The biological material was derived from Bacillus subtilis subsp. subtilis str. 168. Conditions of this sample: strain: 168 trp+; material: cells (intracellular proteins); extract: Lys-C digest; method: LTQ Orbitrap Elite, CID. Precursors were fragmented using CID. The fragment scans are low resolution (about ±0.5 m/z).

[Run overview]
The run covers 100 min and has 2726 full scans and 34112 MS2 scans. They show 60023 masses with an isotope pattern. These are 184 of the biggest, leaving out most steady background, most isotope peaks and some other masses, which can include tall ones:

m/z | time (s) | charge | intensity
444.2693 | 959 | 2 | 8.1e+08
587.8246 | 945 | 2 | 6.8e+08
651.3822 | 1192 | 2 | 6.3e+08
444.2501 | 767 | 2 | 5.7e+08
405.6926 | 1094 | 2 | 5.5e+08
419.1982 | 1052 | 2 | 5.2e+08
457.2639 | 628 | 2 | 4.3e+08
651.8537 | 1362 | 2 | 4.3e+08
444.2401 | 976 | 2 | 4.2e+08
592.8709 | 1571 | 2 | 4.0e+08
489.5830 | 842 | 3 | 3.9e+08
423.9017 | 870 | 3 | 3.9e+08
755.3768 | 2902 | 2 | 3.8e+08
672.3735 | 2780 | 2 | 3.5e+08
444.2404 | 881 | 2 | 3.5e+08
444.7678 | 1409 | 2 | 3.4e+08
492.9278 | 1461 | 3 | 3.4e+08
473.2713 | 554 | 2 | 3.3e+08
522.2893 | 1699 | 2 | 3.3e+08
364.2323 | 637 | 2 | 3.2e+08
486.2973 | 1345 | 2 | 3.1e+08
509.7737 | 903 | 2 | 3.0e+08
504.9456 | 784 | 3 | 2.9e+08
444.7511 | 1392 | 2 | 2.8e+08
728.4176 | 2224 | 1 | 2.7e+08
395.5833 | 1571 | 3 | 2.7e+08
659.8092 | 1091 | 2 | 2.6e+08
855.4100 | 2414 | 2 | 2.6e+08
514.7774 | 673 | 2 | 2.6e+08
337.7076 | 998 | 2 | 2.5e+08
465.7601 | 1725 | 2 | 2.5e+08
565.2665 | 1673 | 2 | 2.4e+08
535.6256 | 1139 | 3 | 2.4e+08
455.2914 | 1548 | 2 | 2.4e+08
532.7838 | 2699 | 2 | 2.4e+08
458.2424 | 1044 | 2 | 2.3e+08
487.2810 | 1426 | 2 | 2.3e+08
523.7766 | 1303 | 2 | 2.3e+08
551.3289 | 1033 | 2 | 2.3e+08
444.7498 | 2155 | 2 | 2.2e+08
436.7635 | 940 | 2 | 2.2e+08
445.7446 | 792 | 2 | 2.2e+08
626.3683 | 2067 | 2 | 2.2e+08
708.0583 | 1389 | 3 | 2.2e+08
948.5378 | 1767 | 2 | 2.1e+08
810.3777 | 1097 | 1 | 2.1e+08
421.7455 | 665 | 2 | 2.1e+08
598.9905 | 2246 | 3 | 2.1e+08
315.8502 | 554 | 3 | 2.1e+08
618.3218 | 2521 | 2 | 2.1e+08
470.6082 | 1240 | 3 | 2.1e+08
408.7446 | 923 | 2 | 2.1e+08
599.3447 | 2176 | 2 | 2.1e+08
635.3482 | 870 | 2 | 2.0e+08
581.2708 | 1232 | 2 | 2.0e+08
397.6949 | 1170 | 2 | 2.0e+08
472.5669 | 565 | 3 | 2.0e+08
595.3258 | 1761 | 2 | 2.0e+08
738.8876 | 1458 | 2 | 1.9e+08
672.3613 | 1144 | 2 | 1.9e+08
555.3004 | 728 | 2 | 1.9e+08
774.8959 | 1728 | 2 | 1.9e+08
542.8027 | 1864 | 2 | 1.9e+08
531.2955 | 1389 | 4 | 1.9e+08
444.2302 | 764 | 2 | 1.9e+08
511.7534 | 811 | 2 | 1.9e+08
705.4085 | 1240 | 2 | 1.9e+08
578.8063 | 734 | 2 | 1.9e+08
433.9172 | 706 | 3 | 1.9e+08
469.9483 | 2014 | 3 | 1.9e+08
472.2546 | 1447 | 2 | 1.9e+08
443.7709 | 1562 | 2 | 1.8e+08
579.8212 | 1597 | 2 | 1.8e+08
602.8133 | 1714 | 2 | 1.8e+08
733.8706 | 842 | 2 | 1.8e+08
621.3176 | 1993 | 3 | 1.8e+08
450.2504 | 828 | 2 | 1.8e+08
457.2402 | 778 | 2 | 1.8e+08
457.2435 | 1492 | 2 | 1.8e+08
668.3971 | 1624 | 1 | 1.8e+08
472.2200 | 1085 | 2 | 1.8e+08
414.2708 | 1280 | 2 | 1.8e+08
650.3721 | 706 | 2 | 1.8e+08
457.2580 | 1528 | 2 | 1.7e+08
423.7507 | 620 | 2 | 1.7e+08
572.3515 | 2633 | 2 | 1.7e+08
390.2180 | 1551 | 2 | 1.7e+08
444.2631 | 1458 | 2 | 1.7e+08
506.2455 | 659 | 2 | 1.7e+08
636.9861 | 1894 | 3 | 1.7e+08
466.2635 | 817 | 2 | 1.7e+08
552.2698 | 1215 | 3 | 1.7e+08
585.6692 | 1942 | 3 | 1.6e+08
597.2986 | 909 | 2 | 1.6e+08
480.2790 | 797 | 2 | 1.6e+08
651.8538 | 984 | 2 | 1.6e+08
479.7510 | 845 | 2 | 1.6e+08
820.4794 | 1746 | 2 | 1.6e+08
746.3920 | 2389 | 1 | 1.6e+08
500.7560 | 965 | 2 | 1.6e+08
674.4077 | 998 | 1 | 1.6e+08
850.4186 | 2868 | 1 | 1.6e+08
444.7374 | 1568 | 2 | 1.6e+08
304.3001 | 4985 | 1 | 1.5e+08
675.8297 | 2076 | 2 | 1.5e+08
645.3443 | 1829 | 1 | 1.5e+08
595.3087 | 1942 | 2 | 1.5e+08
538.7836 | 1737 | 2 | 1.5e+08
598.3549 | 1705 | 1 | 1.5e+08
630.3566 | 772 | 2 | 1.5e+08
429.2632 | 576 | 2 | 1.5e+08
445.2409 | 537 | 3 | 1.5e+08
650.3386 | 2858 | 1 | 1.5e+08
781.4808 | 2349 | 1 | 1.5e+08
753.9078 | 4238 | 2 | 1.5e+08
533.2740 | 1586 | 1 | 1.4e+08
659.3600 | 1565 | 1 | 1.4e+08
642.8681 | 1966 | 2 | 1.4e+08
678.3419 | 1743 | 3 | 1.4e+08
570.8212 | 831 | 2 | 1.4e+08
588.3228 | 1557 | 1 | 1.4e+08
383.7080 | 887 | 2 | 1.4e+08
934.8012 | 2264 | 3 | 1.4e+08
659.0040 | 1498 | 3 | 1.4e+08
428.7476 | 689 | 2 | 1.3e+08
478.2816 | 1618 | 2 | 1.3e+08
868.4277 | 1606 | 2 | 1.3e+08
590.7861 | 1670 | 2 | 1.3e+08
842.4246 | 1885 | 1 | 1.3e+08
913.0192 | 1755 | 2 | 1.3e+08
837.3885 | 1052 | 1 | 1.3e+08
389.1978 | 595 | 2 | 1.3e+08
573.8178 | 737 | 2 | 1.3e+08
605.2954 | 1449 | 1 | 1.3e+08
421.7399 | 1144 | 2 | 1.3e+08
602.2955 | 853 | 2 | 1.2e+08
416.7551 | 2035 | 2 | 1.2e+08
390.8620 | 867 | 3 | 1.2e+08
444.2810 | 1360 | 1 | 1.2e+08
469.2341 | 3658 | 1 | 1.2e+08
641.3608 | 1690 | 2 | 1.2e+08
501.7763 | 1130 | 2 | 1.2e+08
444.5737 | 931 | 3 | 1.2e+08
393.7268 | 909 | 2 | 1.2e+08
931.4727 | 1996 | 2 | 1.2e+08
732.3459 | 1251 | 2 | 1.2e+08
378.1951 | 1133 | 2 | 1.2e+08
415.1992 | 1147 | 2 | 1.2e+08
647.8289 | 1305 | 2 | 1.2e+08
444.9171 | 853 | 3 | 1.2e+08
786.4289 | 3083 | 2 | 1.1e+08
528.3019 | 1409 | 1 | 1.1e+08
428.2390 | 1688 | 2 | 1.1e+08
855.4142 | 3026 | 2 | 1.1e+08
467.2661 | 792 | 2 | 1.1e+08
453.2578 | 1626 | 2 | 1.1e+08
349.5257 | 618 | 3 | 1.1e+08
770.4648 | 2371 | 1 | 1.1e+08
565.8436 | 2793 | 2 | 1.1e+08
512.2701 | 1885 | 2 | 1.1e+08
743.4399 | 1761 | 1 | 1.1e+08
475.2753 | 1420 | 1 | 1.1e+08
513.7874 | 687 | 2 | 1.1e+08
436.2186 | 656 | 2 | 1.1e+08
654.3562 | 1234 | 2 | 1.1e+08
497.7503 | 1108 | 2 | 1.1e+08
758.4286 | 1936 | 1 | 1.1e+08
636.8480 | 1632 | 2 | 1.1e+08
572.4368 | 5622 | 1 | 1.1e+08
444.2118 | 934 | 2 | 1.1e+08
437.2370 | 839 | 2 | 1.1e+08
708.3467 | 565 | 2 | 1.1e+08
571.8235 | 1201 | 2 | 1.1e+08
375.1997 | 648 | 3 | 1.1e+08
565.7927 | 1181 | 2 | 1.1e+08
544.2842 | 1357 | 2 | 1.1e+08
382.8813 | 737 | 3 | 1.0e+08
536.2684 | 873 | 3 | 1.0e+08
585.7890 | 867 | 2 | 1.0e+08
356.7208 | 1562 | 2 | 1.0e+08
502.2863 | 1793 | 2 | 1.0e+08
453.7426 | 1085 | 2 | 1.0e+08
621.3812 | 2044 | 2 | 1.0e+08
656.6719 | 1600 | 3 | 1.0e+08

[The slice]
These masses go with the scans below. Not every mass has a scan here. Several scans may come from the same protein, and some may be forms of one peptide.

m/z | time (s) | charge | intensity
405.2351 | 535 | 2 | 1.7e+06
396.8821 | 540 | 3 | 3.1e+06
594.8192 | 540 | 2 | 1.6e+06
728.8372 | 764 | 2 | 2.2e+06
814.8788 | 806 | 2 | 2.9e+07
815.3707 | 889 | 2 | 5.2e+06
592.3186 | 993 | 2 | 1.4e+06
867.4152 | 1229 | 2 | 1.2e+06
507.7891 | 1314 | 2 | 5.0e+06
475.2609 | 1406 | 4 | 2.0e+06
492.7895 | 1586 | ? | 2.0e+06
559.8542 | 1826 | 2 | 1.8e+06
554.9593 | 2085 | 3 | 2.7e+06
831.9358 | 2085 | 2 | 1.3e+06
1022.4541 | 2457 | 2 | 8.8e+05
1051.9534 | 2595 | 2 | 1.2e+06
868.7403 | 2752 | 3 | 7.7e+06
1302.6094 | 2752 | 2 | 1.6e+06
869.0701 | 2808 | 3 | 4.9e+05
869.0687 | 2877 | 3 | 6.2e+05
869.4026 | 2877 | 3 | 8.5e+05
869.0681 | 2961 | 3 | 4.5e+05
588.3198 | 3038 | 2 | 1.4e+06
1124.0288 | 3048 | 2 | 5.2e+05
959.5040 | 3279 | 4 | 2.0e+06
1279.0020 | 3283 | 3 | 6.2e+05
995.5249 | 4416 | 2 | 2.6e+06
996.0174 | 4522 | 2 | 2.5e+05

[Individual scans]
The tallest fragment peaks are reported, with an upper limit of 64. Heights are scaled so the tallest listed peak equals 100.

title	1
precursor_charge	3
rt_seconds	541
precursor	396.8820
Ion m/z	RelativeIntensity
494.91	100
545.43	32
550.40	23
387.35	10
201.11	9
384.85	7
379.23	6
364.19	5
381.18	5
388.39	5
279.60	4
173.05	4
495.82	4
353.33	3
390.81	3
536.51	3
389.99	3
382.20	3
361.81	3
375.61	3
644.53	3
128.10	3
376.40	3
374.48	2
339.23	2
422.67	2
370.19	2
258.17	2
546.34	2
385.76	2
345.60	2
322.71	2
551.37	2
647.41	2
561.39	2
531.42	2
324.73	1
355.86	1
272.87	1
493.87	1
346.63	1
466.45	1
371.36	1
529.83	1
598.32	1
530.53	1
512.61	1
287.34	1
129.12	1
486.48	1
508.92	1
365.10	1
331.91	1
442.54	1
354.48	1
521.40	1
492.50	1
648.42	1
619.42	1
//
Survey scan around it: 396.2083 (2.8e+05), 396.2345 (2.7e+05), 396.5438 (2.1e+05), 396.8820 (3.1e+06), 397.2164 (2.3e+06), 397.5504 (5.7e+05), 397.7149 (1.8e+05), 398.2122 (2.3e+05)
Proposed sequence: VTGSGNN[Deamidated]GRVVK [probable, 85%]; else VTGSGN[Deamidated]NGRVVK [outside chance, 10%]
The doubt is over which residue is modified.
From: Dihydrolipoyllysine-residue acetyltransferase component of pyruvate dehydrogenase complex (pdhC, P21883)
Fragment ions, taking the likeliest candidate: 201.11 (b(2)) | 258.17 (b(3)) | 494.91 (y(10)^2) | 545.43 (y(11)^2)

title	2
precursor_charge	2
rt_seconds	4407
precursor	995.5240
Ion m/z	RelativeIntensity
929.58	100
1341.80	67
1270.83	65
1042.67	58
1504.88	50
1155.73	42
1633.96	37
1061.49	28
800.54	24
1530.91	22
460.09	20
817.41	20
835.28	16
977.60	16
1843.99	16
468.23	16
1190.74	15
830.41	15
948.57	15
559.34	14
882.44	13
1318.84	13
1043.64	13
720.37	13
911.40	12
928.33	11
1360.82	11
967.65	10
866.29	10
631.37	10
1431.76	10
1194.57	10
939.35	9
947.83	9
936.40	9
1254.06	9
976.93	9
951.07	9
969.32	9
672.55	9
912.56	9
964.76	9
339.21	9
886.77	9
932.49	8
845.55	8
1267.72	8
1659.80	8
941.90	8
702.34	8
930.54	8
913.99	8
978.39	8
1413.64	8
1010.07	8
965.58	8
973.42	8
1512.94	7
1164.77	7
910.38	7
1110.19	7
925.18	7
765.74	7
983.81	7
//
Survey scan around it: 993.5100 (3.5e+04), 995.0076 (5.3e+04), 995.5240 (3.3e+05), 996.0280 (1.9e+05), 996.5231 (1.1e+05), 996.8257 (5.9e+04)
Proposed sequence: EAGVEYADLIEQLVELAK [secure, 99%]
From: D-alanine--D-alanine ligase (ddl, P96612)
Fragment ions: 339.21 (b(4)-H2O) | 468.23 (b(5)-H2O) | 559.34 (y(5)) | 631.37 (b(6)-H2O) | 672.55 (y(6)) | 702.34 (b(7)-H2O) | 720.37 (b(7)) | 800.54 (y(7)) | 817.41 (b(8)-H2O) | 835.28 (b(8)) | 886.77 (y(16)-H2O^2) | 929.58 (y(8)) | 948.57 (b(9)) | 1042.67 (y(9)) | 1043.64 (y(9) iso1) | 1061.49 (b(10)) | 1155.73 (y(10)) | 1190.74 (b(11)) | 1270.83 (y(11)) | 1341.80 (y(12)) | 1413.64 (b(13)-H2O) | 1431.76 (b(13)) | 1504.88 (y(13)) | 1512.94 (b(14)-H2O) | 1530.91 (b(14)) | 1633.96 (y(14)) | 1659.80 (b(15)) | 1843.99 (b(17))

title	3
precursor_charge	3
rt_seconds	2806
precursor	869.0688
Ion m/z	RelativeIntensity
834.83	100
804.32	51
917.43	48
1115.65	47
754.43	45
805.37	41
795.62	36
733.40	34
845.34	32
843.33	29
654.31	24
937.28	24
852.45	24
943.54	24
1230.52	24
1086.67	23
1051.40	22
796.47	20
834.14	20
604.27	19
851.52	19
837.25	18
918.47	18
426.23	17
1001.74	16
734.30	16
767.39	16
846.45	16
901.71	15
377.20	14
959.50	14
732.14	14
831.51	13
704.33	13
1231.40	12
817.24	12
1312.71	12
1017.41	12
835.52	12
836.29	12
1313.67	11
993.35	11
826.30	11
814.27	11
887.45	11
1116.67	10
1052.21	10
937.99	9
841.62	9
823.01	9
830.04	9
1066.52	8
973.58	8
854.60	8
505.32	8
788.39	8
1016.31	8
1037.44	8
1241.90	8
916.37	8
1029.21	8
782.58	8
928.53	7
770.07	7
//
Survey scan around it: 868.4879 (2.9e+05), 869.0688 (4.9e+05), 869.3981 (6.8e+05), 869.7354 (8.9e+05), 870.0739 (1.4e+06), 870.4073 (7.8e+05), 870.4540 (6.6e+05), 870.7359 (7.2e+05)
Proposed sequence: WFVKPNDEVDEDDVLAEVQN[Deamidated]DK [favoured, 70%]; else WFVKPNDEVDEDDVLAEVQ[Deamidated]NDK [outside chance, 25%]
The doubt is over which residue is modified.
From: Dihydrolipoyllysine-residue acetyltransferase component of pyruvate dehydrogenase complex (pdhC, P21883)
Fragment ions, taking the likeliest candidate: 377.20 (y(3)) | 505.32 (y(4)) | 604.27 (y(5)) | 733.40 (y(6)) | 734.30 (y(6) iso1) | 754.43 (b(6)-H2O) | 795.62 (y(14)^2 or b(13)^2) | 804.32 (y(7)) | 845.34 (b(14)^2) | 887.45 (b(7)) | 901.71 (b(15)^2) | 917.43 (y(8)) | 918.47 (y(8) iso1) | 1001.74 (b(17)^2) | 1230.52 (b(10)) | 1231.40 (b(10) iso1)

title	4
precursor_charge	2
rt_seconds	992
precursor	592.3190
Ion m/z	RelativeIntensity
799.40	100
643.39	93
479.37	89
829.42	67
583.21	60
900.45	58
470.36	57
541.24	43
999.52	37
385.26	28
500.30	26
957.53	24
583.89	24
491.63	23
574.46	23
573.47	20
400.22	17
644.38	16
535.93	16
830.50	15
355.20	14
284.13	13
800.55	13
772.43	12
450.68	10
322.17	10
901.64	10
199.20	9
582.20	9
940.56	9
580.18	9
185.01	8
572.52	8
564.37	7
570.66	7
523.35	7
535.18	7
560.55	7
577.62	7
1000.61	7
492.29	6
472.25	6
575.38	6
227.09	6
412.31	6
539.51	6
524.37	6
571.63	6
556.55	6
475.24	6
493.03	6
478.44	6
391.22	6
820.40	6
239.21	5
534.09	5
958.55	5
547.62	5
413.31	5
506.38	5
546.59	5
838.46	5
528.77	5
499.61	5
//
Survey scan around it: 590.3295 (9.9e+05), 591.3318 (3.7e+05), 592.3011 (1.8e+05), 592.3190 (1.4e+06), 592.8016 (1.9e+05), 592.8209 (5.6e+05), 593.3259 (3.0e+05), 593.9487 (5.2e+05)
Proposed sequence: LLQGEPAEQAK [secure, 99%]
From: Electron transfer flavoprotein subunit beta (etfB, P94550)
Fragment ions: 199.20 (a(2)) | 227.09 (b(2)) | 322.17 (y(6)^2) | 355.20 (b(3)) | 412.31 (b(4)) | 470.36 (y(9)-H2O^2) | 475.24 (y(4)) | 479.37 (y(9)^2) | 523.35 (b(5)-H2O) | 535.93 (y(10)^2) | 541.24 (b(5)) | 583.21 (precursor-H2O^2) | 643.39 (y(6)) | 644.38 (y(6) iso1) | 772.43 (y(7)) | 820.40 (b(8)-H2O) | 829.42 (y(8)) | 830.50 (y(8) iso1) | 838.46 (b(8)) | 940.56 (y(9)-NH3) | 957.53 (y(9)) | 958.55 (y(9) iso1)

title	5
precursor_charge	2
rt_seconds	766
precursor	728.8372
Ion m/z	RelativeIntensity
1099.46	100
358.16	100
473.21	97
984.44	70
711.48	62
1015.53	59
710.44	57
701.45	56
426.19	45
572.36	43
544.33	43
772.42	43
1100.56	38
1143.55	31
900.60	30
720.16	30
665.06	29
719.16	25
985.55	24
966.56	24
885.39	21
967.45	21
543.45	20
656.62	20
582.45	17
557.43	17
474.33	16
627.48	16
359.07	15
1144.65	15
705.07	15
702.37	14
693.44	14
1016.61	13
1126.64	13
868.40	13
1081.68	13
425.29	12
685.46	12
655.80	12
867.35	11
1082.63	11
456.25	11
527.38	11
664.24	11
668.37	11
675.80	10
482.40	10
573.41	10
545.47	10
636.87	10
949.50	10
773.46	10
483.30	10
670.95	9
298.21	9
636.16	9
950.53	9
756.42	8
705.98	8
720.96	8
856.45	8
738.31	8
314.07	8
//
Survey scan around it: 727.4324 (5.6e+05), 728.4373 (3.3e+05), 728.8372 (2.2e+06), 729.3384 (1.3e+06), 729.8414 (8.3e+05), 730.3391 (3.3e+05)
Proposed sequence: GAGQQDQAEVDPNK [secure, 99%]
From: Dihydrolipoyllysine-residue acetyltransferase component of pyruvate dehydrogenase complex (pdhC, P21883)
Fragment ions: 314.07 (b(4)) | 358.16 (y(3)) | 359.07 (y(3) iso1) | 425.29 (b(5)-NH3) | 456.25 (y(4)-NH3) | 473.21 (y(4)) | 474.33 (y(4) iso1) | 572.36 (y(5)) | 573.41 (y(5) iso1) | 665.06 (y(12)^2) | 668.37 (b(7)-NH3) | 685.46 (b(7)) | 701.45 (y(6)) | 702.37 (y(6) iso1) | 720.16 (precursor-H2O^2) | 738.31 (b(8)-H2O) | 756.42 (b(8)) | 772.42 (y(7)) | 773.46 (y(7) iso1) | 867.35 (b(9)-H2O) | 868.40 (b(9)-NH3) | 885.39 (b(9)) | 900.60 (y(8)) | 984.44 (b(10)) | 985.55 (b(10) iso1) | 1015.53 (y(9)) | 1016.61 (y(9) iso1) | 1099.46 (b(11)) | 1100.56 (b(11) iso1) | 1143.55 (y(10)) | 1144.65 (y(10) iso1)

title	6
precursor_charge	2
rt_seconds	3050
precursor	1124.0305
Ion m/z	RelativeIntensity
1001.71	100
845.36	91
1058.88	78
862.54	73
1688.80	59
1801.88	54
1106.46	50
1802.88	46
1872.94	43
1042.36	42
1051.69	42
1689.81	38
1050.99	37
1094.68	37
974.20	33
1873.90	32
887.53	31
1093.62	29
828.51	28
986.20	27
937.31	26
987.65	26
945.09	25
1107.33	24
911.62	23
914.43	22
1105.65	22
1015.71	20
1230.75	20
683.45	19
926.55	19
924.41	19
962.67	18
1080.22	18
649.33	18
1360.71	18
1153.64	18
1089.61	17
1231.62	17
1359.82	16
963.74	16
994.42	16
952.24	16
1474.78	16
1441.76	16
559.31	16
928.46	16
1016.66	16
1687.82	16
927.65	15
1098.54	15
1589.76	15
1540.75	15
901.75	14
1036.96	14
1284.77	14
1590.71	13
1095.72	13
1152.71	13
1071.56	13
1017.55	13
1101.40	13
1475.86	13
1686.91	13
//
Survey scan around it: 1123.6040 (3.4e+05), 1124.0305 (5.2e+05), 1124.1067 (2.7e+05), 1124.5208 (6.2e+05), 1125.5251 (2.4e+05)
Proposed sequence: WFVKPNDEVDEDDVLAEVQ [secure, 99%]
From: Dihydrolipoyllysine-residue acetyltransferase component of pyruvate dehydrogenase complex (pdhC, P21883)
Fragment ions: 559.31 (y(5)) | 887.53 (b(7)) | 901.75 (b(15)^2) | 1001.71 (b(17)^2) | 1050.99 (b(18)^2) | 1098.54 (b(9)-NH3) | 1230.75 (b(10)) | 1359.82 (b(11)) | 1360.71 (y(12)) | 1474.78 (b(12)) | 1589.76 (y(14) or b(13)) | 1686.91 (y(15)) | 1687.82 (y(15) iso1) | 1688.80 (b(14)) | 1689.81 (b(14) iso1) | 1801.88 (b(15)) | 1802.88 (b(15) iso1) | 1872.94 (b(16)) | 1873.90 (b(16) iso1)

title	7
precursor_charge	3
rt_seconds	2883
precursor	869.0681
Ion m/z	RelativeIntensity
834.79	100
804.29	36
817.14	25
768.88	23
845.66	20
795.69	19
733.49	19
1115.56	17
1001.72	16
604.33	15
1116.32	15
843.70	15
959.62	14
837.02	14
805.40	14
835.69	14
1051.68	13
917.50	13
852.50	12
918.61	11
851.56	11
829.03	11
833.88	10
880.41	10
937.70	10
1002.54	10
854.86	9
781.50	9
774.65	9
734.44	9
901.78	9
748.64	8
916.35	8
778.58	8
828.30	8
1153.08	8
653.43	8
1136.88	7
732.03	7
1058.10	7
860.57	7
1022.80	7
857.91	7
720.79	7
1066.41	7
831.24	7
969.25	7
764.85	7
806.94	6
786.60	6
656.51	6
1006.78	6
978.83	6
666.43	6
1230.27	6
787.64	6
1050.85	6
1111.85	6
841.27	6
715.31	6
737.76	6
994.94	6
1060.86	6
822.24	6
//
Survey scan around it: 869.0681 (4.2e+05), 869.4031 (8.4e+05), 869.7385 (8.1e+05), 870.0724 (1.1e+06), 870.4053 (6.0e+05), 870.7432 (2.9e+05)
Relative to scan 6, the neutral mass is about 358.14 Da heavier. Shared peaks include that scan's b(15)^2 and b(17)^2. Moved by the same mass, divided by the ion's charge: scan 6's b(18)^2 to 1230.27 (b(21)^2 here), y(5) to 917.50 (y(8) here).
Proposed sequence: WFVKPNDEVDEDDVLAEVQN[Deamidated]DK [uncertain, 55%]; else WFVKPNDEVDEDDVLAEVQ[Deamidated]NDK [uncertain, 40%]
The doubt is over which residue is modified.
From: Dihydrolipoyllysine-residue acetyltransferase component of pyruvate dehydrogenase complex (pdhC, P21883)
Fragment ions, taking the likeliest candidate: 604.33 (y(5)) | 715.31 (y(6)-H2O) | 733.49 (y(6)) | 734.44 (y(6) iso1) | 795.69 (y(14)^2 or b(13)^2) | 804.29 (y(7)) | 805.40 (y(7) iso1) | 901.78 (b(15)^2) | 917.50 (y(8)) | 1001.72 (b(17)^2) | 1115.56 (b(9)) | 1230.27 (b(21)^2)

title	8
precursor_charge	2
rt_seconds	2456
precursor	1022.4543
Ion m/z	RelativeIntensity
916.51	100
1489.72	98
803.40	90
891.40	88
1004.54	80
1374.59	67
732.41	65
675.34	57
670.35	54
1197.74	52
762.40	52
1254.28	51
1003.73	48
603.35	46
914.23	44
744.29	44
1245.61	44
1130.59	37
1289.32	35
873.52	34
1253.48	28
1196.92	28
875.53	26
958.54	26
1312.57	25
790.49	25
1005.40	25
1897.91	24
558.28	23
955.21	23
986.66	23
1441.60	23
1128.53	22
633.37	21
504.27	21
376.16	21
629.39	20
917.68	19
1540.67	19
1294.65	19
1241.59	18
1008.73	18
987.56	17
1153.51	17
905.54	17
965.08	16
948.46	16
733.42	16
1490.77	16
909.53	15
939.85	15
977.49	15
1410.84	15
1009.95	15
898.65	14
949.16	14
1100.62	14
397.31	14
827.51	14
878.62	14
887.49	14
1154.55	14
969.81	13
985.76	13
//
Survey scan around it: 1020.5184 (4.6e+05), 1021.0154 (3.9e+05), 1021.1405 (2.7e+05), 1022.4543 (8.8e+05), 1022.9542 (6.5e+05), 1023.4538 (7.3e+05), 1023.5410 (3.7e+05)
Proposed sequence: PNDEVDEDDVLAEVQNDK [secure, 99%]
From: Dihydrolipoyllysine-residue acetyltransferase component of pyruvate dehydrogenase complex (pdhC, P21883)
Fragment ions: 376.16 (y(3)) | 504.27 (y(4)) | 603.35 (y(5)) | 670.35 (b(6)) | 732.41 (y(6)) | 733.42 (y(6) iso1) | 803.40 (y(7)) | 914.23 (b(8)) | 916.51 (y(8)) | 917.68 (y(8) iso1) | 965.08 (y(17)-H2O^2) | 1128.53 (b(10)) | 1130.59 (y(10)) | 1241.59 (b(11)) | 1245.61 (y(11)) | 1294.65 (b(12)-H2O) | 1312.57 (b(12)) | 1374.59 (y(12)) | 1441.60 (b(13)) | 1489.72 (y(13)) | 1490.77 (y(13) iso1) | 1540.67 (b(14)) | 1897.91 (b(17))

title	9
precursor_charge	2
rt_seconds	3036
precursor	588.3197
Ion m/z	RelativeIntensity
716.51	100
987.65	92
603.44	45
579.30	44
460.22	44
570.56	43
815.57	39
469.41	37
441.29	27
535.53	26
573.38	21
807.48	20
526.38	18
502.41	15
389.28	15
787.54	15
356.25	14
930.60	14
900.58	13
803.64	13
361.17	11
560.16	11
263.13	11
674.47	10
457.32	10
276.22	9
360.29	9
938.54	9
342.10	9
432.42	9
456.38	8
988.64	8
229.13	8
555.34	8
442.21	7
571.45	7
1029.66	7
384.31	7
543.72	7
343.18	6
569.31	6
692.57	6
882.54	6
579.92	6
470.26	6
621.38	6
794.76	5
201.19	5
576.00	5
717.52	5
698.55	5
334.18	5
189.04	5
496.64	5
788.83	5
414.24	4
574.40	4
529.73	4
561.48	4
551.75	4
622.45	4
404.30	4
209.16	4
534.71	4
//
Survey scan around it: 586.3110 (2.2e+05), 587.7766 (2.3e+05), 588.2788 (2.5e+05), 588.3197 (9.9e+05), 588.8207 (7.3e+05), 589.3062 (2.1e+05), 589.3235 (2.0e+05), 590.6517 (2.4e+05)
Proposed sequence: GMGDVLTLIEK [secure, 99%]
From: Signal recognition particle protein (ffh, P37105)
Fragment ions: 189.04 (b(2)) | 229.13 (b(3)-NH3) | 276.22 (y(2)) | 361.17 (b(4)) | 389.28 (y(3)) | 460.22 (b(5)) | 502.41 (y(4)) | 555.34 (b(6)-H2O) | 560.16 (y(10)^2) | 573.38 (b(6)) | 574.40 (b(6) iso1) | 579.30 (precursor-H2O^2) | 603.44 (y(5)) | 674.47 (b(7)) | 698.55 (y(6)-H2O) | 716.51 (y(6)) | 717.52 (y(6) iso1) | 787.54 (b(8)) | 815.57 (y(7)) | 882.54 (b(9)-H2O) | 900.58 (b(9)) | 930.60 (y(8)) | 987.65 (y(9)) | 988.64 (y(9) iso1) | 1029.66 (b(10))

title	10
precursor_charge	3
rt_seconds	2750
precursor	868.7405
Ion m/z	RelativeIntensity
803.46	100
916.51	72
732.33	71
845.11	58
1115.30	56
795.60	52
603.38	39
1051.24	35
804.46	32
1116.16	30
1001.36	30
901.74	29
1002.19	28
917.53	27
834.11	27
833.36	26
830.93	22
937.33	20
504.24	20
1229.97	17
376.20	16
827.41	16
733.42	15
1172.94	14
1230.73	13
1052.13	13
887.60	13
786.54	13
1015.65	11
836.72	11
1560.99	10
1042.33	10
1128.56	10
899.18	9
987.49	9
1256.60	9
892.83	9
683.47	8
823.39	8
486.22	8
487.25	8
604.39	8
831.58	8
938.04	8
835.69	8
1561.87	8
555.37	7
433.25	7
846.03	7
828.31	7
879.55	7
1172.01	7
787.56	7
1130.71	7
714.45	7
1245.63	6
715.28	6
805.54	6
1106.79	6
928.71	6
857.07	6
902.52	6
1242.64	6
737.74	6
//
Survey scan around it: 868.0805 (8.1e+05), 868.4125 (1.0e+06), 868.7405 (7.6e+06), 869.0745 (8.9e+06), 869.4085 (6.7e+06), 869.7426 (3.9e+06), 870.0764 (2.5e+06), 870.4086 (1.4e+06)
Against scan 6, this peptide measures about 357.15 Da heavier. Shared peaks include that scan's b(7), b(15)^2, b(17)^2 and b(18)^2. Moved by the same mass: that scan's y(5) to 916.51 (y(8) here).
Proposed sequence: WFVKPNDEVDEDDVLAEVQNDK [secure, 99%]
From: Dihydrolipoyllysine-residue acetyltransferase component of pyruvate dehydrogenase complex (pdhC, P21883)
Fragment ions: 376.20 (y(3)) | 433.25 (b(3)) | 486.22 (y(4)-H2O) | 487.25 (y(4)-NH3) | 504.24 (y(4)) | 603.38 (y(5)) | 604.39 (y(5) iso1) | 714.45 (y(6)-H2O) | 732.33 (y(6)) | 733.42 (y(6) iso1) | 737.74 (b(12)^2) | 786.54 (b(13)-H2O^2 or y(14)-NH3^2) | 795.60 (b(13)^2) | 803.46 (y(7)) | 804.46 (y(7) iso1) | 845.11 (b(14)^2) | 887.60 (b(7)) | 901.74 (b(15)^2) | 916.51 (y(8)) | 917.53 (y(8) iso1) | 937.33 (b(16)^2) | 1001.36 (b(17)^2) | 1015.65 (y(9)) | 1051.24 (b(18)^2) | 1115.30 (b(19)^2) | 1130.71 (y(10)) | 1172.01 (b(20)^2) | 1229.97 (b(21)^2) | 1245.63 (y(11))

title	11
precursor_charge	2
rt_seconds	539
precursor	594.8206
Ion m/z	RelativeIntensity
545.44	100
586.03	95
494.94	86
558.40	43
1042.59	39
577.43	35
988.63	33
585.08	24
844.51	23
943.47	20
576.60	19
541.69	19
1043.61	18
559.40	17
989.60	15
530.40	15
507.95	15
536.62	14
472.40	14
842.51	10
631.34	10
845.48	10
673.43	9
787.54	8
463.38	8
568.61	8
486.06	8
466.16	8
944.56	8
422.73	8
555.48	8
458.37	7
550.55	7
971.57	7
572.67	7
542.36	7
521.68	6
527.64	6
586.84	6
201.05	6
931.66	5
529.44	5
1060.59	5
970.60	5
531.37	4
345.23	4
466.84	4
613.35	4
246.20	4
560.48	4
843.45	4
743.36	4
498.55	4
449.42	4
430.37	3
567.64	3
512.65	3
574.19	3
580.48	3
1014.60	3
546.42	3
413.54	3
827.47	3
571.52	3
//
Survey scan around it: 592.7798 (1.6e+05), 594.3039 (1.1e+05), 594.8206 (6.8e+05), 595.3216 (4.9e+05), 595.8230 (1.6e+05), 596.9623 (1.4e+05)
The same neutral mass as scan 1, in a different charge state and at about the same time. Shared peaks include scan 1's b(2), y(10)^2 and y(11)^2.
Proposed sequence: VTGSGNN[Deamidated]GRVVK [secure, 98%]
From: Dihydrolipoyllysine-residue acetyltransferase component of pyruvate dehydrogenase complex (pdhC, P21883)
Fragment ions: 201.05 (b(2)) | 246.20 (y(2)) | 466.16 (y(9)^2) | 472.40 (b(10)^2) | 486.06 (y(10)-H2O^2) | 494.94 (y(10)^2) | 545.44 (y(11)^2) | 558.40 (y(5)) | 559.40 (y(5) iso1) | 586.03 (precursor-H2O^2) | 613.35 (b(7)-H2O) | 631.34 (b(7)) | 673.43 (y(6)) | 787.54 (y(7)) | 844.51 (y(8)) | 845.48 (y(8) iso1) | 931.66 (y(9)) | 943.47 (b(10)) | 944.56 (b(10) iso1) | 970.60 (y(10)-H2O) | 971.57 (y(10)-NH3) | 988.63 (y(10)) | 989.60 (y(10) iso1) | 1014.60 (a(11)) | 1042.59 (b(11)) | 1043.61 (b(11) iso1)

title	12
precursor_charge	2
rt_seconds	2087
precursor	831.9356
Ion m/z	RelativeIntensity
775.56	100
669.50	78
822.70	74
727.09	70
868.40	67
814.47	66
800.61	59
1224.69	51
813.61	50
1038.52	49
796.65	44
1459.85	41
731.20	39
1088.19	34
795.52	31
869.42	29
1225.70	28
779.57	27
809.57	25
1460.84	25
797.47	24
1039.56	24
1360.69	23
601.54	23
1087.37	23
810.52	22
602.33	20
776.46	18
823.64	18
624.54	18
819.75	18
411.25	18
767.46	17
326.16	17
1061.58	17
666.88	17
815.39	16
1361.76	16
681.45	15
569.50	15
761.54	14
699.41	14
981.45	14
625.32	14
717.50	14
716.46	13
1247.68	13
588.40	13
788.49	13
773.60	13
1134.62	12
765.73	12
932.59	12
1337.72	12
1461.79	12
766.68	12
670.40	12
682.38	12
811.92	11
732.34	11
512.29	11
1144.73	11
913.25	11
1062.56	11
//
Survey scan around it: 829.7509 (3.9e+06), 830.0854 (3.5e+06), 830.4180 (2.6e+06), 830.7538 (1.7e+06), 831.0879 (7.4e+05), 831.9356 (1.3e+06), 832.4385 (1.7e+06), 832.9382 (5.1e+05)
Proposed sequence: unknown

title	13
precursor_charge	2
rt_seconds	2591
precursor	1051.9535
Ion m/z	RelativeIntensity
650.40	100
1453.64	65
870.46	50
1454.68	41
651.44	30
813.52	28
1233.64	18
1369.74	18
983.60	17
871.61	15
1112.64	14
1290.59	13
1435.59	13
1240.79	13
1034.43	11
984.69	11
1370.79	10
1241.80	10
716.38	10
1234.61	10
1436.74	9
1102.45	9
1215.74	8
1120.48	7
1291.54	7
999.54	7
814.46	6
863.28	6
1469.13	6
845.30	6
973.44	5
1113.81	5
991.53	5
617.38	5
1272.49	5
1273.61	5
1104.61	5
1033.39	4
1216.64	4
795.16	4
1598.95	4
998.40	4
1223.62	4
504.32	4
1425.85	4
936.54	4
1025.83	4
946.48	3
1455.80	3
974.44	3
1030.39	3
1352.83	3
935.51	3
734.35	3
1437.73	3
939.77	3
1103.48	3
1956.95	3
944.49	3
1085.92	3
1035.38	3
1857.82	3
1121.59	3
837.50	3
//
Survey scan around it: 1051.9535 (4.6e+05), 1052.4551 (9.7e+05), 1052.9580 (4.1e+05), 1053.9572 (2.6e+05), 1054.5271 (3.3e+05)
Proposed sequence: ESC[Carbamidomethyl]EEVEQELGYPC[Carbamidomethyl]FVK [secure, 99%]
From: D-alanine--D-alanine ligase (ddl, P96612)
Fragment ions: 617.38 (b(5)-H2O) | 650.40 (y(5)) | 651.44 (y(5) iso1) | 716.38 (b(6)-H2O) | 734.35 (b(6)) | 813.52 (y(6)) | 814.46 (y(6) iso1) | 845.30 (b(7)-H2O) | 863.28 (b(7)) | 870.46 (y(7)) | 871.61 (y(7) iso1) | 973.44 (b(8)-H2O) | 983.60 (y(8)) | 984.69 (y(8) iso1) | 991.53 (b(8)) | 1102.45 (b(9)-H2O) | 1112.64 (y(9)) | 1113.81 (y(9) iso1) | 1120.48 (b(9)) | 1121.59 (b(9) iso1) | 1223.62 (y(10)-NH3) | 1233.64 (b(10)) | 1234.61 (b(10) iso1) | 1240.79 (y(10)) | 1241.80 (y(10) iso1) | 1290.59 (b(11)) | 1291.54 (b(11) iso1) | 1369.74 (y(11)) | 1370.79 (y(11) iso1) | 1435.59 (b(12)-H2O) | 1436.74 (b(12)-H2O iso1) | 1453.64 (b(12)) | 1454.68 (b(12) iso1) | 1857.82 (b(15))

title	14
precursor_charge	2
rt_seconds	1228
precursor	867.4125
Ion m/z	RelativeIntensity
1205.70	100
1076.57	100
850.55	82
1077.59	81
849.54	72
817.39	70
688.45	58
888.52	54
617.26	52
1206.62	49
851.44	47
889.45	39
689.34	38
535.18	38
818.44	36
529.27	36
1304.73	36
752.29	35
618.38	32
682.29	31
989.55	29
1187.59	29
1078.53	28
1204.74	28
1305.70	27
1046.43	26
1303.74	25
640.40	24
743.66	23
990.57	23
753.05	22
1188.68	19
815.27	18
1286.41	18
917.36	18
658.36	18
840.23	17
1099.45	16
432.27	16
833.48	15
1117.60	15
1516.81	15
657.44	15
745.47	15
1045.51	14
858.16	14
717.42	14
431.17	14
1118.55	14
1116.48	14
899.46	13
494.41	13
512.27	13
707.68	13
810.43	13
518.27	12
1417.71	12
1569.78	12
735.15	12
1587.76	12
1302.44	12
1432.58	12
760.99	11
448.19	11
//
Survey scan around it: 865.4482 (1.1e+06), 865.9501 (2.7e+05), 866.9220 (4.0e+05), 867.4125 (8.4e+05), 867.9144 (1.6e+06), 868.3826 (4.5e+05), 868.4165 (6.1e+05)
Proposed sequence: TEAQVQ[Deamidated]STAEAGQDVAK [favoured, 80%]; else TEAQ[Deamidated]VQSTAEAGQDVAK [outside chance, 15%]
The doubt is over which residue is modified.
From: Dihydrolipoyllysine-residue acetyltransferase component of pyruvate dehydrogenase complex (pdhC, P21883)
Fragment ions, taking the likeliest candidate: 432.27 (y(4)) | 512.27 (b(5)-NH3) | 529.27 (b(5)) | 617.26 (y(6)) | 640.40 (b(6)-H2O) | 658.36 (b(6)) | 688.45 (y(7)) | 717.42 (a(7)) | 745.47 (b(7)) | 752.29 (y(15)^2) | 817.39 (y(8)) | 818.44 (y(8) iso1) | 888.52 (y(9)) | 889.45 (y(9) iso1) | 899.46 (b(9)-H2O) | 917.36 (b(9)) | 989.55 (y(10)) | 990.57 (y(10) iso1) | 1046.43 (b(10)) | 1076.57 (y(11)) | 1077.59 (y(11) iso1) | 1117.60 (b(11)) | 1118.55 (b(11) iso1) | 1187.59 (y(12)-H2O) | 1188.68 (y(12)-H2O iso1) | 1205.70 (y(12)) | 1206.62 (y(12) iso1) | 1304.73 (y(13)) | 1305.70 (y(13) iso1) | 1417.71 (b(14)) | 1516.81 (b(15)) | 1569.78 (b(16)-H2O) | 1587.76 (b(16))

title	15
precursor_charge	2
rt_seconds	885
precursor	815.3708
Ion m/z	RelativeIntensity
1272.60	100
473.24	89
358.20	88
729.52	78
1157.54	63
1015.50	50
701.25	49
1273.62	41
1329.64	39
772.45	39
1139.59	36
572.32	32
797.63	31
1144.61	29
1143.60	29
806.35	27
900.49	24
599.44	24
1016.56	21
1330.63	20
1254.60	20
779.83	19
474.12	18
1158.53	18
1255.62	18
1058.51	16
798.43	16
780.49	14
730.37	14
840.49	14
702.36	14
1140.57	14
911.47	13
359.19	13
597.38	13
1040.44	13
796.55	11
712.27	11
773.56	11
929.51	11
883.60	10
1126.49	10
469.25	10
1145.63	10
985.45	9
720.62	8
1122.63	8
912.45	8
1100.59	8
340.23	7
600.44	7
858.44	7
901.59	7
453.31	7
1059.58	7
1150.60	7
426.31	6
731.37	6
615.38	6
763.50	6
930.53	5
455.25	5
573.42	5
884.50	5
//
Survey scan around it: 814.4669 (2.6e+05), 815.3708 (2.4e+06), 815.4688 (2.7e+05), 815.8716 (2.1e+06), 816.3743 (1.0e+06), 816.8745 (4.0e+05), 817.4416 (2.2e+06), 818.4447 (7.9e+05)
Proposed sequence: ATGAGQ[Deamidated]QDQAEVDPNK [uncertain, 45%]; else ATGAGQQ[Deamidated]DQAEVDPNK [outside chance, 30%]; else something else [outside chance, 25%]
The doubt is over which residue is modified.
From: Dihydrolipoyllysine-residue acetyltransferase component of pyruvate dehydrogenase complex (pdhC, P21883), if the peptide is right
Fragment ions, taking the likeliest candidate: 358.20 (y(3) or b(5)) | 455.25 (y(4)-H2O) | 469.25 (b(6)-H2O) | 473.24 (y(4)) | 474.12 (y(4) iso1) | 572.32 (y(5)) | 573.42 (y(5) iso1) | 597.38 (b(7)-H2O) | 615.38 (b(7)) | 701.25 (y(6) or y(13)^2) | 712.27 (b(8)-H2O) | 729.52 (y(14)^2) | 730.37 (b(8)) | 731.37 (b(8) iso1) | 772.45 (y(7)) | 773.56 (y(7) iso1) | 779.83 (y(15)^2) | 806.35 (precursor-H2O^2) | 858.44 (b(9)) | 900.49 (y(8)) | 901.59 (y(8) iso1) | 911.47 (b(10)-H2O) | 912.45 (b(10)-H2O iso1) | 929.51 (b(10)) | 930.53 (b(10) iso1) | 1015.50 (y(9)) | 1016.56 (y(9) iso1) | 1040.44 (b(11)-H2O) | 1058.51 (b(11)) | 1059.58 (b(11) iso1) | 1126.49 (y(10)-NH3) | 1139.59 (b(12)-H2O) | 1140.57 (b(12)-H2O iso1) | 1143.60 (y(10)) | 1157.54 (b(12)) | 1158.53 (b(12) iso1) | 1254.60 (y(11)-H2O or b(13)-H2O) | 1272.60 (y(11)) | 1273.62 (y(11) iso1) | 1329.64 (y(12)) | 1330.63 (y(12) iso1)

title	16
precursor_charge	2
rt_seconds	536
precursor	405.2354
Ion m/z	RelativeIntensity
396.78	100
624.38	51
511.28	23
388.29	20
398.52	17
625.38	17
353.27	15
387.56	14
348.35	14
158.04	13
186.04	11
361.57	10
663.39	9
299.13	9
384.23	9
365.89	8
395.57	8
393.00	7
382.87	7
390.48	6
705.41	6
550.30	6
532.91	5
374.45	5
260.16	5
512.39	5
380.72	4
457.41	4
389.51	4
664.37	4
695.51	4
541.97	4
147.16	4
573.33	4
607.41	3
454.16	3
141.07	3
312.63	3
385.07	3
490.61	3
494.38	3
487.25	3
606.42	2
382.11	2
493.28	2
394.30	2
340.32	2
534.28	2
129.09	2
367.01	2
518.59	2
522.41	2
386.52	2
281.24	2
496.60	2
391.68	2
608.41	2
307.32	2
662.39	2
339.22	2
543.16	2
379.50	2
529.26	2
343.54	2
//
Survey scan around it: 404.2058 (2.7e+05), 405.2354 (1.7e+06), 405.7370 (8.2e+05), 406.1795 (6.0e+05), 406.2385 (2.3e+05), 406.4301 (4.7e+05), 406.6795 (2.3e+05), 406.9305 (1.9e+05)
Proposed sequence: NALNHIK [secure, 99%]
From: Dihydrolipoyllysine-residue acetyltransferase component of pyruvate dehydrogenase complex (pdhC, P21883)
Fragment ions: 129.09 (y(1)-H2O) | 147.16 (y(1)) | 158.04 (a(2)) | 186.04 (b(2)) | 260.16 (y(2)) | 299.13 (b(3)) | 348.35 (y(6)^2) | 493.28 (y(4)-H2O) | 511.28 (y(4)) | 512.39 (y(4) iso1) | 550.30 (b(5)) | 607.41 (y(5)-NH3) | 624.38 (y(5)) | 625.38 (y(5) iso1) | 663.39 (b(6)) | 664.37 (b(6) iso1)

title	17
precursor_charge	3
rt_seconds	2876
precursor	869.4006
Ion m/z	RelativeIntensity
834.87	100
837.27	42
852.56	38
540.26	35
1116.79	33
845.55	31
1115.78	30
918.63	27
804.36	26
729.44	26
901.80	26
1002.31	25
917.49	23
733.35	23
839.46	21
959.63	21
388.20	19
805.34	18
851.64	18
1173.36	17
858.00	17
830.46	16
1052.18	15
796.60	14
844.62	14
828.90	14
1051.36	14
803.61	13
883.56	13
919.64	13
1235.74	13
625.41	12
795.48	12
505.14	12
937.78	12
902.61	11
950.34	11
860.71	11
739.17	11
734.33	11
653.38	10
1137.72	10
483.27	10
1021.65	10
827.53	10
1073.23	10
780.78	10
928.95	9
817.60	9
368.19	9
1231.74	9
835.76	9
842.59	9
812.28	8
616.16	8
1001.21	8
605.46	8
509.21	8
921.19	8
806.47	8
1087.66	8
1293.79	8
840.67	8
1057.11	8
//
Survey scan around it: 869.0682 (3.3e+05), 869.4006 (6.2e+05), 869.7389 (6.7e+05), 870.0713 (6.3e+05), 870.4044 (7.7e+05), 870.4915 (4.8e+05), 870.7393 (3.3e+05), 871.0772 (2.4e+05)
Proposed sequence: WFVKPN[Deamidated]DEVDEDDVLAEVQN[Deamidated]DK [uncertain, 45%]; else WFVKPN[Deamidated]DEVDEDDVLAEVQ[Deamidated]NDK [uncertain, 40%]
The doubt is over which residue is modified.
From: Dihydrolipoyllysine-residue acetyltransferase component of pyruvate dehydrogenase complex (pdhC, P21883)
Fragment ions, taking the likeliest candidate: 505.14 (y(4)) | 509.21 (b(8)^2 or y(9)^2) | 729.44 (b(12)-H2O^2) | 733.35 (y(6)) | 734.33 (y(6) iso1) | 795.48 (y(14)^2) | 804.36 (y(7)) | 805.34 (y(7) iso1) | 845.55 (b(14)^2) | 901.80 (b(15)^2) | 917.49 (y(8) or y(16)^2) | 937.78 (b(16)^2) | 1002.31 (b(17)^2) | 1051.36 (b(18)^2) | 1087.66 (y(19)^2) | 1115.78 (b(19)^2) | 1116.79 (b(9)) | 1173.36 (b(20)^2) | 1231.74 (b(10))

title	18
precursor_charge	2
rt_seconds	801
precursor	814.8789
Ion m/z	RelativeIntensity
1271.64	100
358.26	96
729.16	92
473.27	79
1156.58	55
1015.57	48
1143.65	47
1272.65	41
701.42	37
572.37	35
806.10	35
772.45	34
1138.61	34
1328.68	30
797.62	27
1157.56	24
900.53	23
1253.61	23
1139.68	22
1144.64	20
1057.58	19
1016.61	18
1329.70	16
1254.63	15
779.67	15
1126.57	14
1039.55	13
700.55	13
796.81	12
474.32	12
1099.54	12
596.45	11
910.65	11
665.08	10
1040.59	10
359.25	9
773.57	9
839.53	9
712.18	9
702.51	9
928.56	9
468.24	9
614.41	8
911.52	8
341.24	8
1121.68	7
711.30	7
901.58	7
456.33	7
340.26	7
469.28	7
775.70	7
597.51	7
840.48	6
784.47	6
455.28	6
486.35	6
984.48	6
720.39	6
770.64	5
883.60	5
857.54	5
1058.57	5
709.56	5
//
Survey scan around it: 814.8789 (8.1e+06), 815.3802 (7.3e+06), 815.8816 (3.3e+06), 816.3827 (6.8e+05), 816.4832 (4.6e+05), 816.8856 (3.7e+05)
Relative to scan 5, this peptide measures about 172.08 Da heavier. Shared peaks include that scan's y(4), y(5), y(6), y(7), y(8), y(9), y(10) and y(12)^2. Shifted by that mass: that scan's b(4) to 486.35 (b(6) here), b(7) to 857.54 (b(9) here), b(8) to 928.56 (b(10) here), b(9) to 1057.58 (b(11) here), b(10) to 1156.58 (b(12) here).
Proposed sequence: ATGAGQQDQAEVDPNK [secure, 99%]
From: Dihydrolipoyllysine-residue acetyltransferase component of pyruvate dehydrogenase complex (pdhC, P21883)
Fragment ions: 358.26 (y(3) or b(5)) | 455.28 (y(4)-H2O) | 456.33 (y(4)-NH3) | 468.24 (b(6)-H2O) | 473.27 (y(4)) | 474.32 (y(4) iso1) | 486.35 (b(6)) | 572.37 (y(5)) | 596.45 (b(7)-H2O) | 614.41 (b(7)) | 665.08 (y(12)^2) | 700.55 (y(13)^2) | 701.42 (y(6)) | 702.51 (y(6) iso1) | 711.30 (b(8)-H2O) | 729.16 (y(14)^2) | 772.45 (y(7)) | 773.57 (y(7) iso1) | 779.67 (y(15)^2) | 806.10 (precursor-H2O^2) | 857.54 (b(9)) | 883.60 (y(8)-NH3) | 900.53 (y(8)) | 901.58 (y(8) iso1) | 928.56 (b(10)) | 1015.57 (y(9)) | 1016.61 (y(9) iso1) | 1039.55 (b(11)-H2O) | 1040.59 (b(11)-H2O iso1) | 1057.58 (b(11)) | 1058.57 (b(11) iso1) | 1126.57 (y(10)-NH3) | 1138.61 (b(12)-H2O) | 1139.68 (b(12)-H2O iso1) | 1143.65 (y(10)) | 1144.64 (y(10) iso1) | 1156.58 (b(12)) | 1157.56 (b(12) iso1) | 1253.61 (b(13)-H2O or y(11)-H2O) | 1271.64 (y(11)) | 1272.65 (y(11) iso1) | 1328.68 (y(12)) | 1329.70 (y(12) iso1)

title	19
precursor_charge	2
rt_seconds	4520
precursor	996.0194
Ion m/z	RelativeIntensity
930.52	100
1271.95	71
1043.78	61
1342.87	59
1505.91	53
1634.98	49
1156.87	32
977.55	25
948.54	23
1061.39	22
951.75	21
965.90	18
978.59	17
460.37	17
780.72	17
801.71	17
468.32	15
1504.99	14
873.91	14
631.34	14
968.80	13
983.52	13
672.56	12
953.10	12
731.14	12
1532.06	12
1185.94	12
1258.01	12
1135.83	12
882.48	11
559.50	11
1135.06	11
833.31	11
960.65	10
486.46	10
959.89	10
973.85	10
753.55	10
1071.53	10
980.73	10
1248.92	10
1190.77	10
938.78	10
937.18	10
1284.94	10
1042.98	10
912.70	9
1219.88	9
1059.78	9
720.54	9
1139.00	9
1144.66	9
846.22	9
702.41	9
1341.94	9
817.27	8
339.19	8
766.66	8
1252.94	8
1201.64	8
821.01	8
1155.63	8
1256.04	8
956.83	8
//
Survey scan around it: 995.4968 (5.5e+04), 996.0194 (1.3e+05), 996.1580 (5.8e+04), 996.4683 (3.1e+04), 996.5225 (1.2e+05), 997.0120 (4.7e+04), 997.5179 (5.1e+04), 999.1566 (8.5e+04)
Compared with scan 2, the neutral mass is about 0.99 Da heavier. Recurring here: scan 2's b(7), b(9), b(11), y(5) and y(6).
Proposed sequence: EAGVEYADLIEQ[Deamidated]LVELAK [secure, 99%]
From: D-alanine--D-alanine ligase (ddl, P96612)
Fragment ions: 339.19 (b(4)-H2O) | 460.37 (y(4)) | 468.32 (b(5)-H2O) | 486.46 (b(5)) | 559.50 (y(5)) | 631.34 (b(6)-H2O) | 672.56 (y(6)) | 702.41 (b(7)-H2O) | 720.54 (b(7)) | 753.55 (y(13)^2) | 801.71 (y(7)) | 930.52 (y(8) or b(9)-H2O) | 948.54 (b(9)) | 1043.78 (y(9)) | 1156.87 (y(10)) | 1190.77 (b(11)) | 1271.95 (y(11)) | 1342.87 (y(12)) | 1505.91 (y(13)) | 1634.98 (y(14))

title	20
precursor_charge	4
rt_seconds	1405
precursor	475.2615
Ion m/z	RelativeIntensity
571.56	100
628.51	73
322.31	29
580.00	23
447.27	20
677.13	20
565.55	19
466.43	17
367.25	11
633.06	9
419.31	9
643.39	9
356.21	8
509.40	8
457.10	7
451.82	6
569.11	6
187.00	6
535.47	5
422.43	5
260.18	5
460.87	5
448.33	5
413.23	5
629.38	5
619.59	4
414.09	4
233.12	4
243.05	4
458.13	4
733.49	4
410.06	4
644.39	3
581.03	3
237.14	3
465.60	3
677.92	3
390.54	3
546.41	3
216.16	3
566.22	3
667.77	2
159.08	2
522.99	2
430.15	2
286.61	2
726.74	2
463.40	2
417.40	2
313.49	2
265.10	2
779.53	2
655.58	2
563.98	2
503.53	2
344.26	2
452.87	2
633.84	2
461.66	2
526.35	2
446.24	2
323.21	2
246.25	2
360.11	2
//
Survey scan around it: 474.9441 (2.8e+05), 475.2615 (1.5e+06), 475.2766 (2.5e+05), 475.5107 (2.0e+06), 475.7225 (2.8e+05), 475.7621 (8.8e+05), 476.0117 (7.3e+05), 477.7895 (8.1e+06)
Proposed sequence: GEWVRGARLTEPVSNVK [secure, 99%]
From: D-alanine--D-alanine ligase (ddl, P96612)
Fragment ions: 187.00 (b(2)) | 322.31 (y(6)^2) | 419.31 (b(11)^3) | 447.27 (y(4)) | 448.33 (y(4) iso1) | 546.41 (y(5)) | 565.55 (y(15)-H2O^3) | 571.56 (y(15)^3 or y(10)^2) | 628.51 (b(11)^2 or b(5)) | 643.39 (y(6)) | 644.39 (y(6) iso1) | 677.13 (b(12)^2)

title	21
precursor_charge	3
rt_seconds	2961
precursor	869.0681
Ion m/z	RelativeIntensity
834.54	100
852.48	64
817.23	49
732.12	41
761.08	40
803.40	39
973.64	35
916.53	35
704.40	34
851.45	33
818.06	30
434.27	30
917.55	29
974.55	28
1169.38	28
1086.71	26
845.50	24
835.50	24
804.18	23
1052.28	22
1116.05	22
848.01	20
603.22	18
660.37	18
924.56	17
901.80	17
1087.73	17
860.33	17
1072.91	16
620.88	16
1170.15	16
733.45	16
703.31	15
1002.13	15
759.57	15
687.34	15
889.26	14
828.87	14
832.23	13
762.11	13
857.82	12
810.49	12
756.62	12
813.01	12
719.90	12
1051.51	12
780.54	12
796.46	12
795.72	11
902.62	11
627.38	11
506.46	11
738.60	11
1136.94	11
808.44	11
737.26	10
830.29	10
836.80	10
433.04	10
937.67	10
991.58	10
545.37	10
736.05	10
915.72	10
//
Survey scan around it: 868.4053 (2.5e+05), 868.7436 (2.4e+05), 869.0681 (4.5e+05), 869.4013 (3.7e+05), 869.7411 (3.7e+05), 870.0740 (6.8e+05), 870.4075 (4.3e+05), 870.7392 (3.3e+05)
Compared with scan 10, the neutral mass is about 0.98 Da heavier. The peaks in common include that scan's b(14)^2, b(15)^2, b(16)^2, b(18)^2, y(5), y(6), y(7) and y(8).
Proposed sequence: WFVKPN[Deamidated]DEVDEDDVLAEVQNDK [favoured, 70%]; else something else [outside chance, 30%]
From: Dihydrolipoyllysine-residue acetyltransferase component of pyruvate dehydrogenase complex (pdhC, P21883), if the peptide is right
Fragment ions: 433.04 (b(3)) | 603.22 (y(5)) | 732.12 (y(6)) | 795.72 (b(13)^2) | 803.40 (y(7)) | 845.50 (b(14)^2) | 901.80 (b(15)^2) | 916.53 (y(8)) | 937.67 (b(16)^2) | 1002.13 (b(17)^2) | 1051.51 (b(18)^2)

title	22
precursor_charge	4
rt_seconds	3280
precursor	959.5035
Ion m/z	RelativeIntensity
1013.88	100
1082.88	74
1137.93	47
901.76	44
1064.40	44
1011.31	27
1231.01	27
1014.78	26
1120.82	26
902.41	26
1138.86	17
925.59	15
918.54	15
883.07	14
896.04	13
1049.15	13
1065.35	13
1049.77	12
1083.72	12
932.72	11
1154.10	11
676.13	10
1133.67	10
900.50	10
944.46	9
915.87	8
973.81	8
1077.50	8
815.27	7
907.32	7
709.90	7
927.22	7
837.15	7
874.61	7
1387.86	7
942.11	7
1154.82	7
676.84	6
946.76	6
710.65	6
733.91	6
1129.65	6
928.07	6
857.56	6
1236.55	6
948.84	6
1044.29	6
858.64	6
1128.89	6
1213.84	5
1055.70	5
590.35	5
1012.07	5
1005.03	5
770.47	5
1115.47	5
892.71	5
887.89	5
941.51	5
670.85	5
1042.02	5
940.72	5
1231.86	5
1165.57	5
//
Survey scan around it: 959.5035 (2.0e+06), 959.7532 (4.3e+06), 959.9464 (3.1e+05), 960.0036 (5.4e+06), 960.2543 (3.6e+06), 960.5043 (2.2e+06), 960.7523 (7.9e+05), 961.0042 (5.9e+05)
Proposed sequence: GASC[Carbamidomethyl]TITNIGSAGGQWFTPVINHPEVAILGIGRIAEK [probable, 90%]
From: Dihydrolipoyllysine-residue acetyltransferase component of pyruvate dehydrogenase complex (pdhC, P21883)
Fragment ions: 590.35 (b(6)) | 676.13 (y(19)^3 or y(13)-H2O^2) | 900.50 (b(9)-H2O) | 901.76 (y(25)^3) | 915.87 (y(17)^2) | 918.54 (b(9)) | 1013.88 (y(19)^2) | 1049.15 (y(30)^3) | 1064.40 (y(20)^2) | 1082.88 (y(31)^3) | 1115.47 (b(12)-H2O) | 1133.67 (b(12)) | 1137.93 (y(21)^2) | 1154.10 (y(33)^3) | 1231.01 (y(22)^2)

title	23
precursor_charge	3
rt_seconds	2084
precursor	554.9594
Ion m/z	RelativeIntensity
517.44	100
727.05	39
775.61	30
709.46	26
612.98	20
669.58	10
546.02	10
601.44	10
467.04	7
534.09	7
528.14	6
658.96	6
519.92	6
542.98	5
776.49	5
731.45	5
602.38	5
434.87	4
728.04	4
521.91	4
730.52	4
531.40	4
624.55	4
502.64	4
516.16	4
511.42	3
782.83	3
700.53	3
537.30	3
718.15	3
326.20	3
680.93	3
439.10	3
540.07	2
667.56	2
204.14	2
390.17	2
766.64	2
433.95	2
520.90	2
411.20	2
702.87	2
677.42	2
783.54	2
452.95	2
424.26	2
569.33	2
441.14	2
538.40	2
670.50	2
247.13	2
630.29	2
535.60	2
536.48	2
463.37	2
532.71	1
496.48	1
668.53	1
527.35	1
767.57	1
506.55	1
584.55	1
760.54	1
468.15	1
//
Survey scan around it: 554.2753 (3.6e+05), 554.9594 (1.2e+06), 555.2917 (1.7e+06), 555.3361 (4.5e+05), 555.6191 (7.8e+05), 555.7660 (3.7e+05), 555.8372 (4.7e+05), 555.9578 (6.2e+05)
Proposed sequence: unassigned

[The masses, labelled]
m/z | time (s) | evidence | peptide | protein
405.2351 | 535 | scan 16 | NALNHIK | pdhC
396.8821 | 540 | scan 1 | VTGSGNN[Deamidated]GRVVK (site uncertain) | pdhC
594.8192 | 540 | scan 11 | VTGSGNN[Deamidated]GRVVK | pdhC
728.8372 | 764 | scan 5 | GAGQQDQAEVDPNK | pdhC
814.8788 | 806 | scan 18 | ATGAGQQDQAEVDPNK | pdhC
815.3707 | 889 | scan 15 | ATGAGQ[Deamidated]QDQAEVDPNK (only a guess) | pdhC, if the peptide is right
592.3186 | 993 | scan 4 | LLQGEPAEQAK | etfB
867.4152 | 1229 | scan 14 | TEAQVQ[Deamidated]STAEAGQDVAK (site uncertain) | pdhC
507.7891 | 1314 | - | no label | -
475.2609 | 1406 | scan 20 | GEWVRGARLTEPVSNVK | ddl
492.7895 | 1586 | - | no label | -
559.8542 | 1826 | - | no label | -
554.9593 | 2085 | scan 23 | no label | -
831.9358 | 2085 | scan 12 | no label | -
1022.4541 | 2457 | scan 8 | PNDEVDEDDVLAEVQNDK | pdhC
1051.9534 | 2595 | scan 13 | ESC[Carbamidomethyl]EEVEQELGYPC[Carbamidomethyl]FVK | ddl
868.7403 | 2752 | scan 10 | WFVKPNDEVDEDDVLAEVQNDK | pdhC
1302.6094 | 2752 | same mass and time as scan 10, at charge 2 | WFVKPNDEVDEDDVLAEVQNDK | pdhC
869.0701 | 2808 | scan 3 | WFVKPNDEVDEDDVLAEVQN[Deamidated]DK (site uncertain) | pdhC
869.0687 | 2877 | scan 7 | WFVKPNDEVDEDDVLAEVQN[Deamidated]DK (site uncertain) | pdhC
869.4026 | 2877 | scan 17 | WFVKPN[Deamidated]DEVDEDDVLAEVQN[Deamidated]DK (site uncertain) | pdhC
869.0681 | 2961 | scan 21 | WFVKPN[Deamidated]DEVDEDDVLAEVQNDK (uncertain) | pdhC, if the peptide is right
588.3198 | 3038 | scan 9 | GMGDVLTLIEK | ffh
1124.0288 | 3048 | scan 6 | WFVKPNDEVDEDDVLAEVQ | pdhC
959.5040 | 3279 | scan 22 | GASC[Carbamidomethyl]TITNIGSAGGQWFTPVINHPEVAILGIGRIAEK | pdhC
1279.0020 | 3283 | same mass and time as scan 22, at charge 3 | GASC[Carbamidomethyl]TITNIGSAGGQWFTPVINHPEVAILGIGRIAEK | pdhC
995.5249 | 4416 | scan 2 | EAGVEYADLIEQLVELAK | ddl
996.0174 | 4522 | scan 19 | EAGVEYADLIEQ[Deamidated]LVELAK | ddl

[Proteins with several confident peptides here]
- Scans 1, 3, 5, 6, 7, 8, 10, 11, 14, 16, 17, 18 and 22: 9 peptides of Dihydrolipoyllysine-residue acetyltransferase component of pyruvate dehydrogenase complex (pdhC, P21883). These scans cover residues 22-43, 97-113, 123-138, 160-171, 355-391 and 423-429 of its 442 residues. Scans 15 and 21 may belong here too.
- Scans 2, 13, 19 and 20: 3 peptides of D-alanine--D-alanine ligase (ddl, P96612). These scans cover residues 39-55, 160-176 and 324-341 of its 354 residues.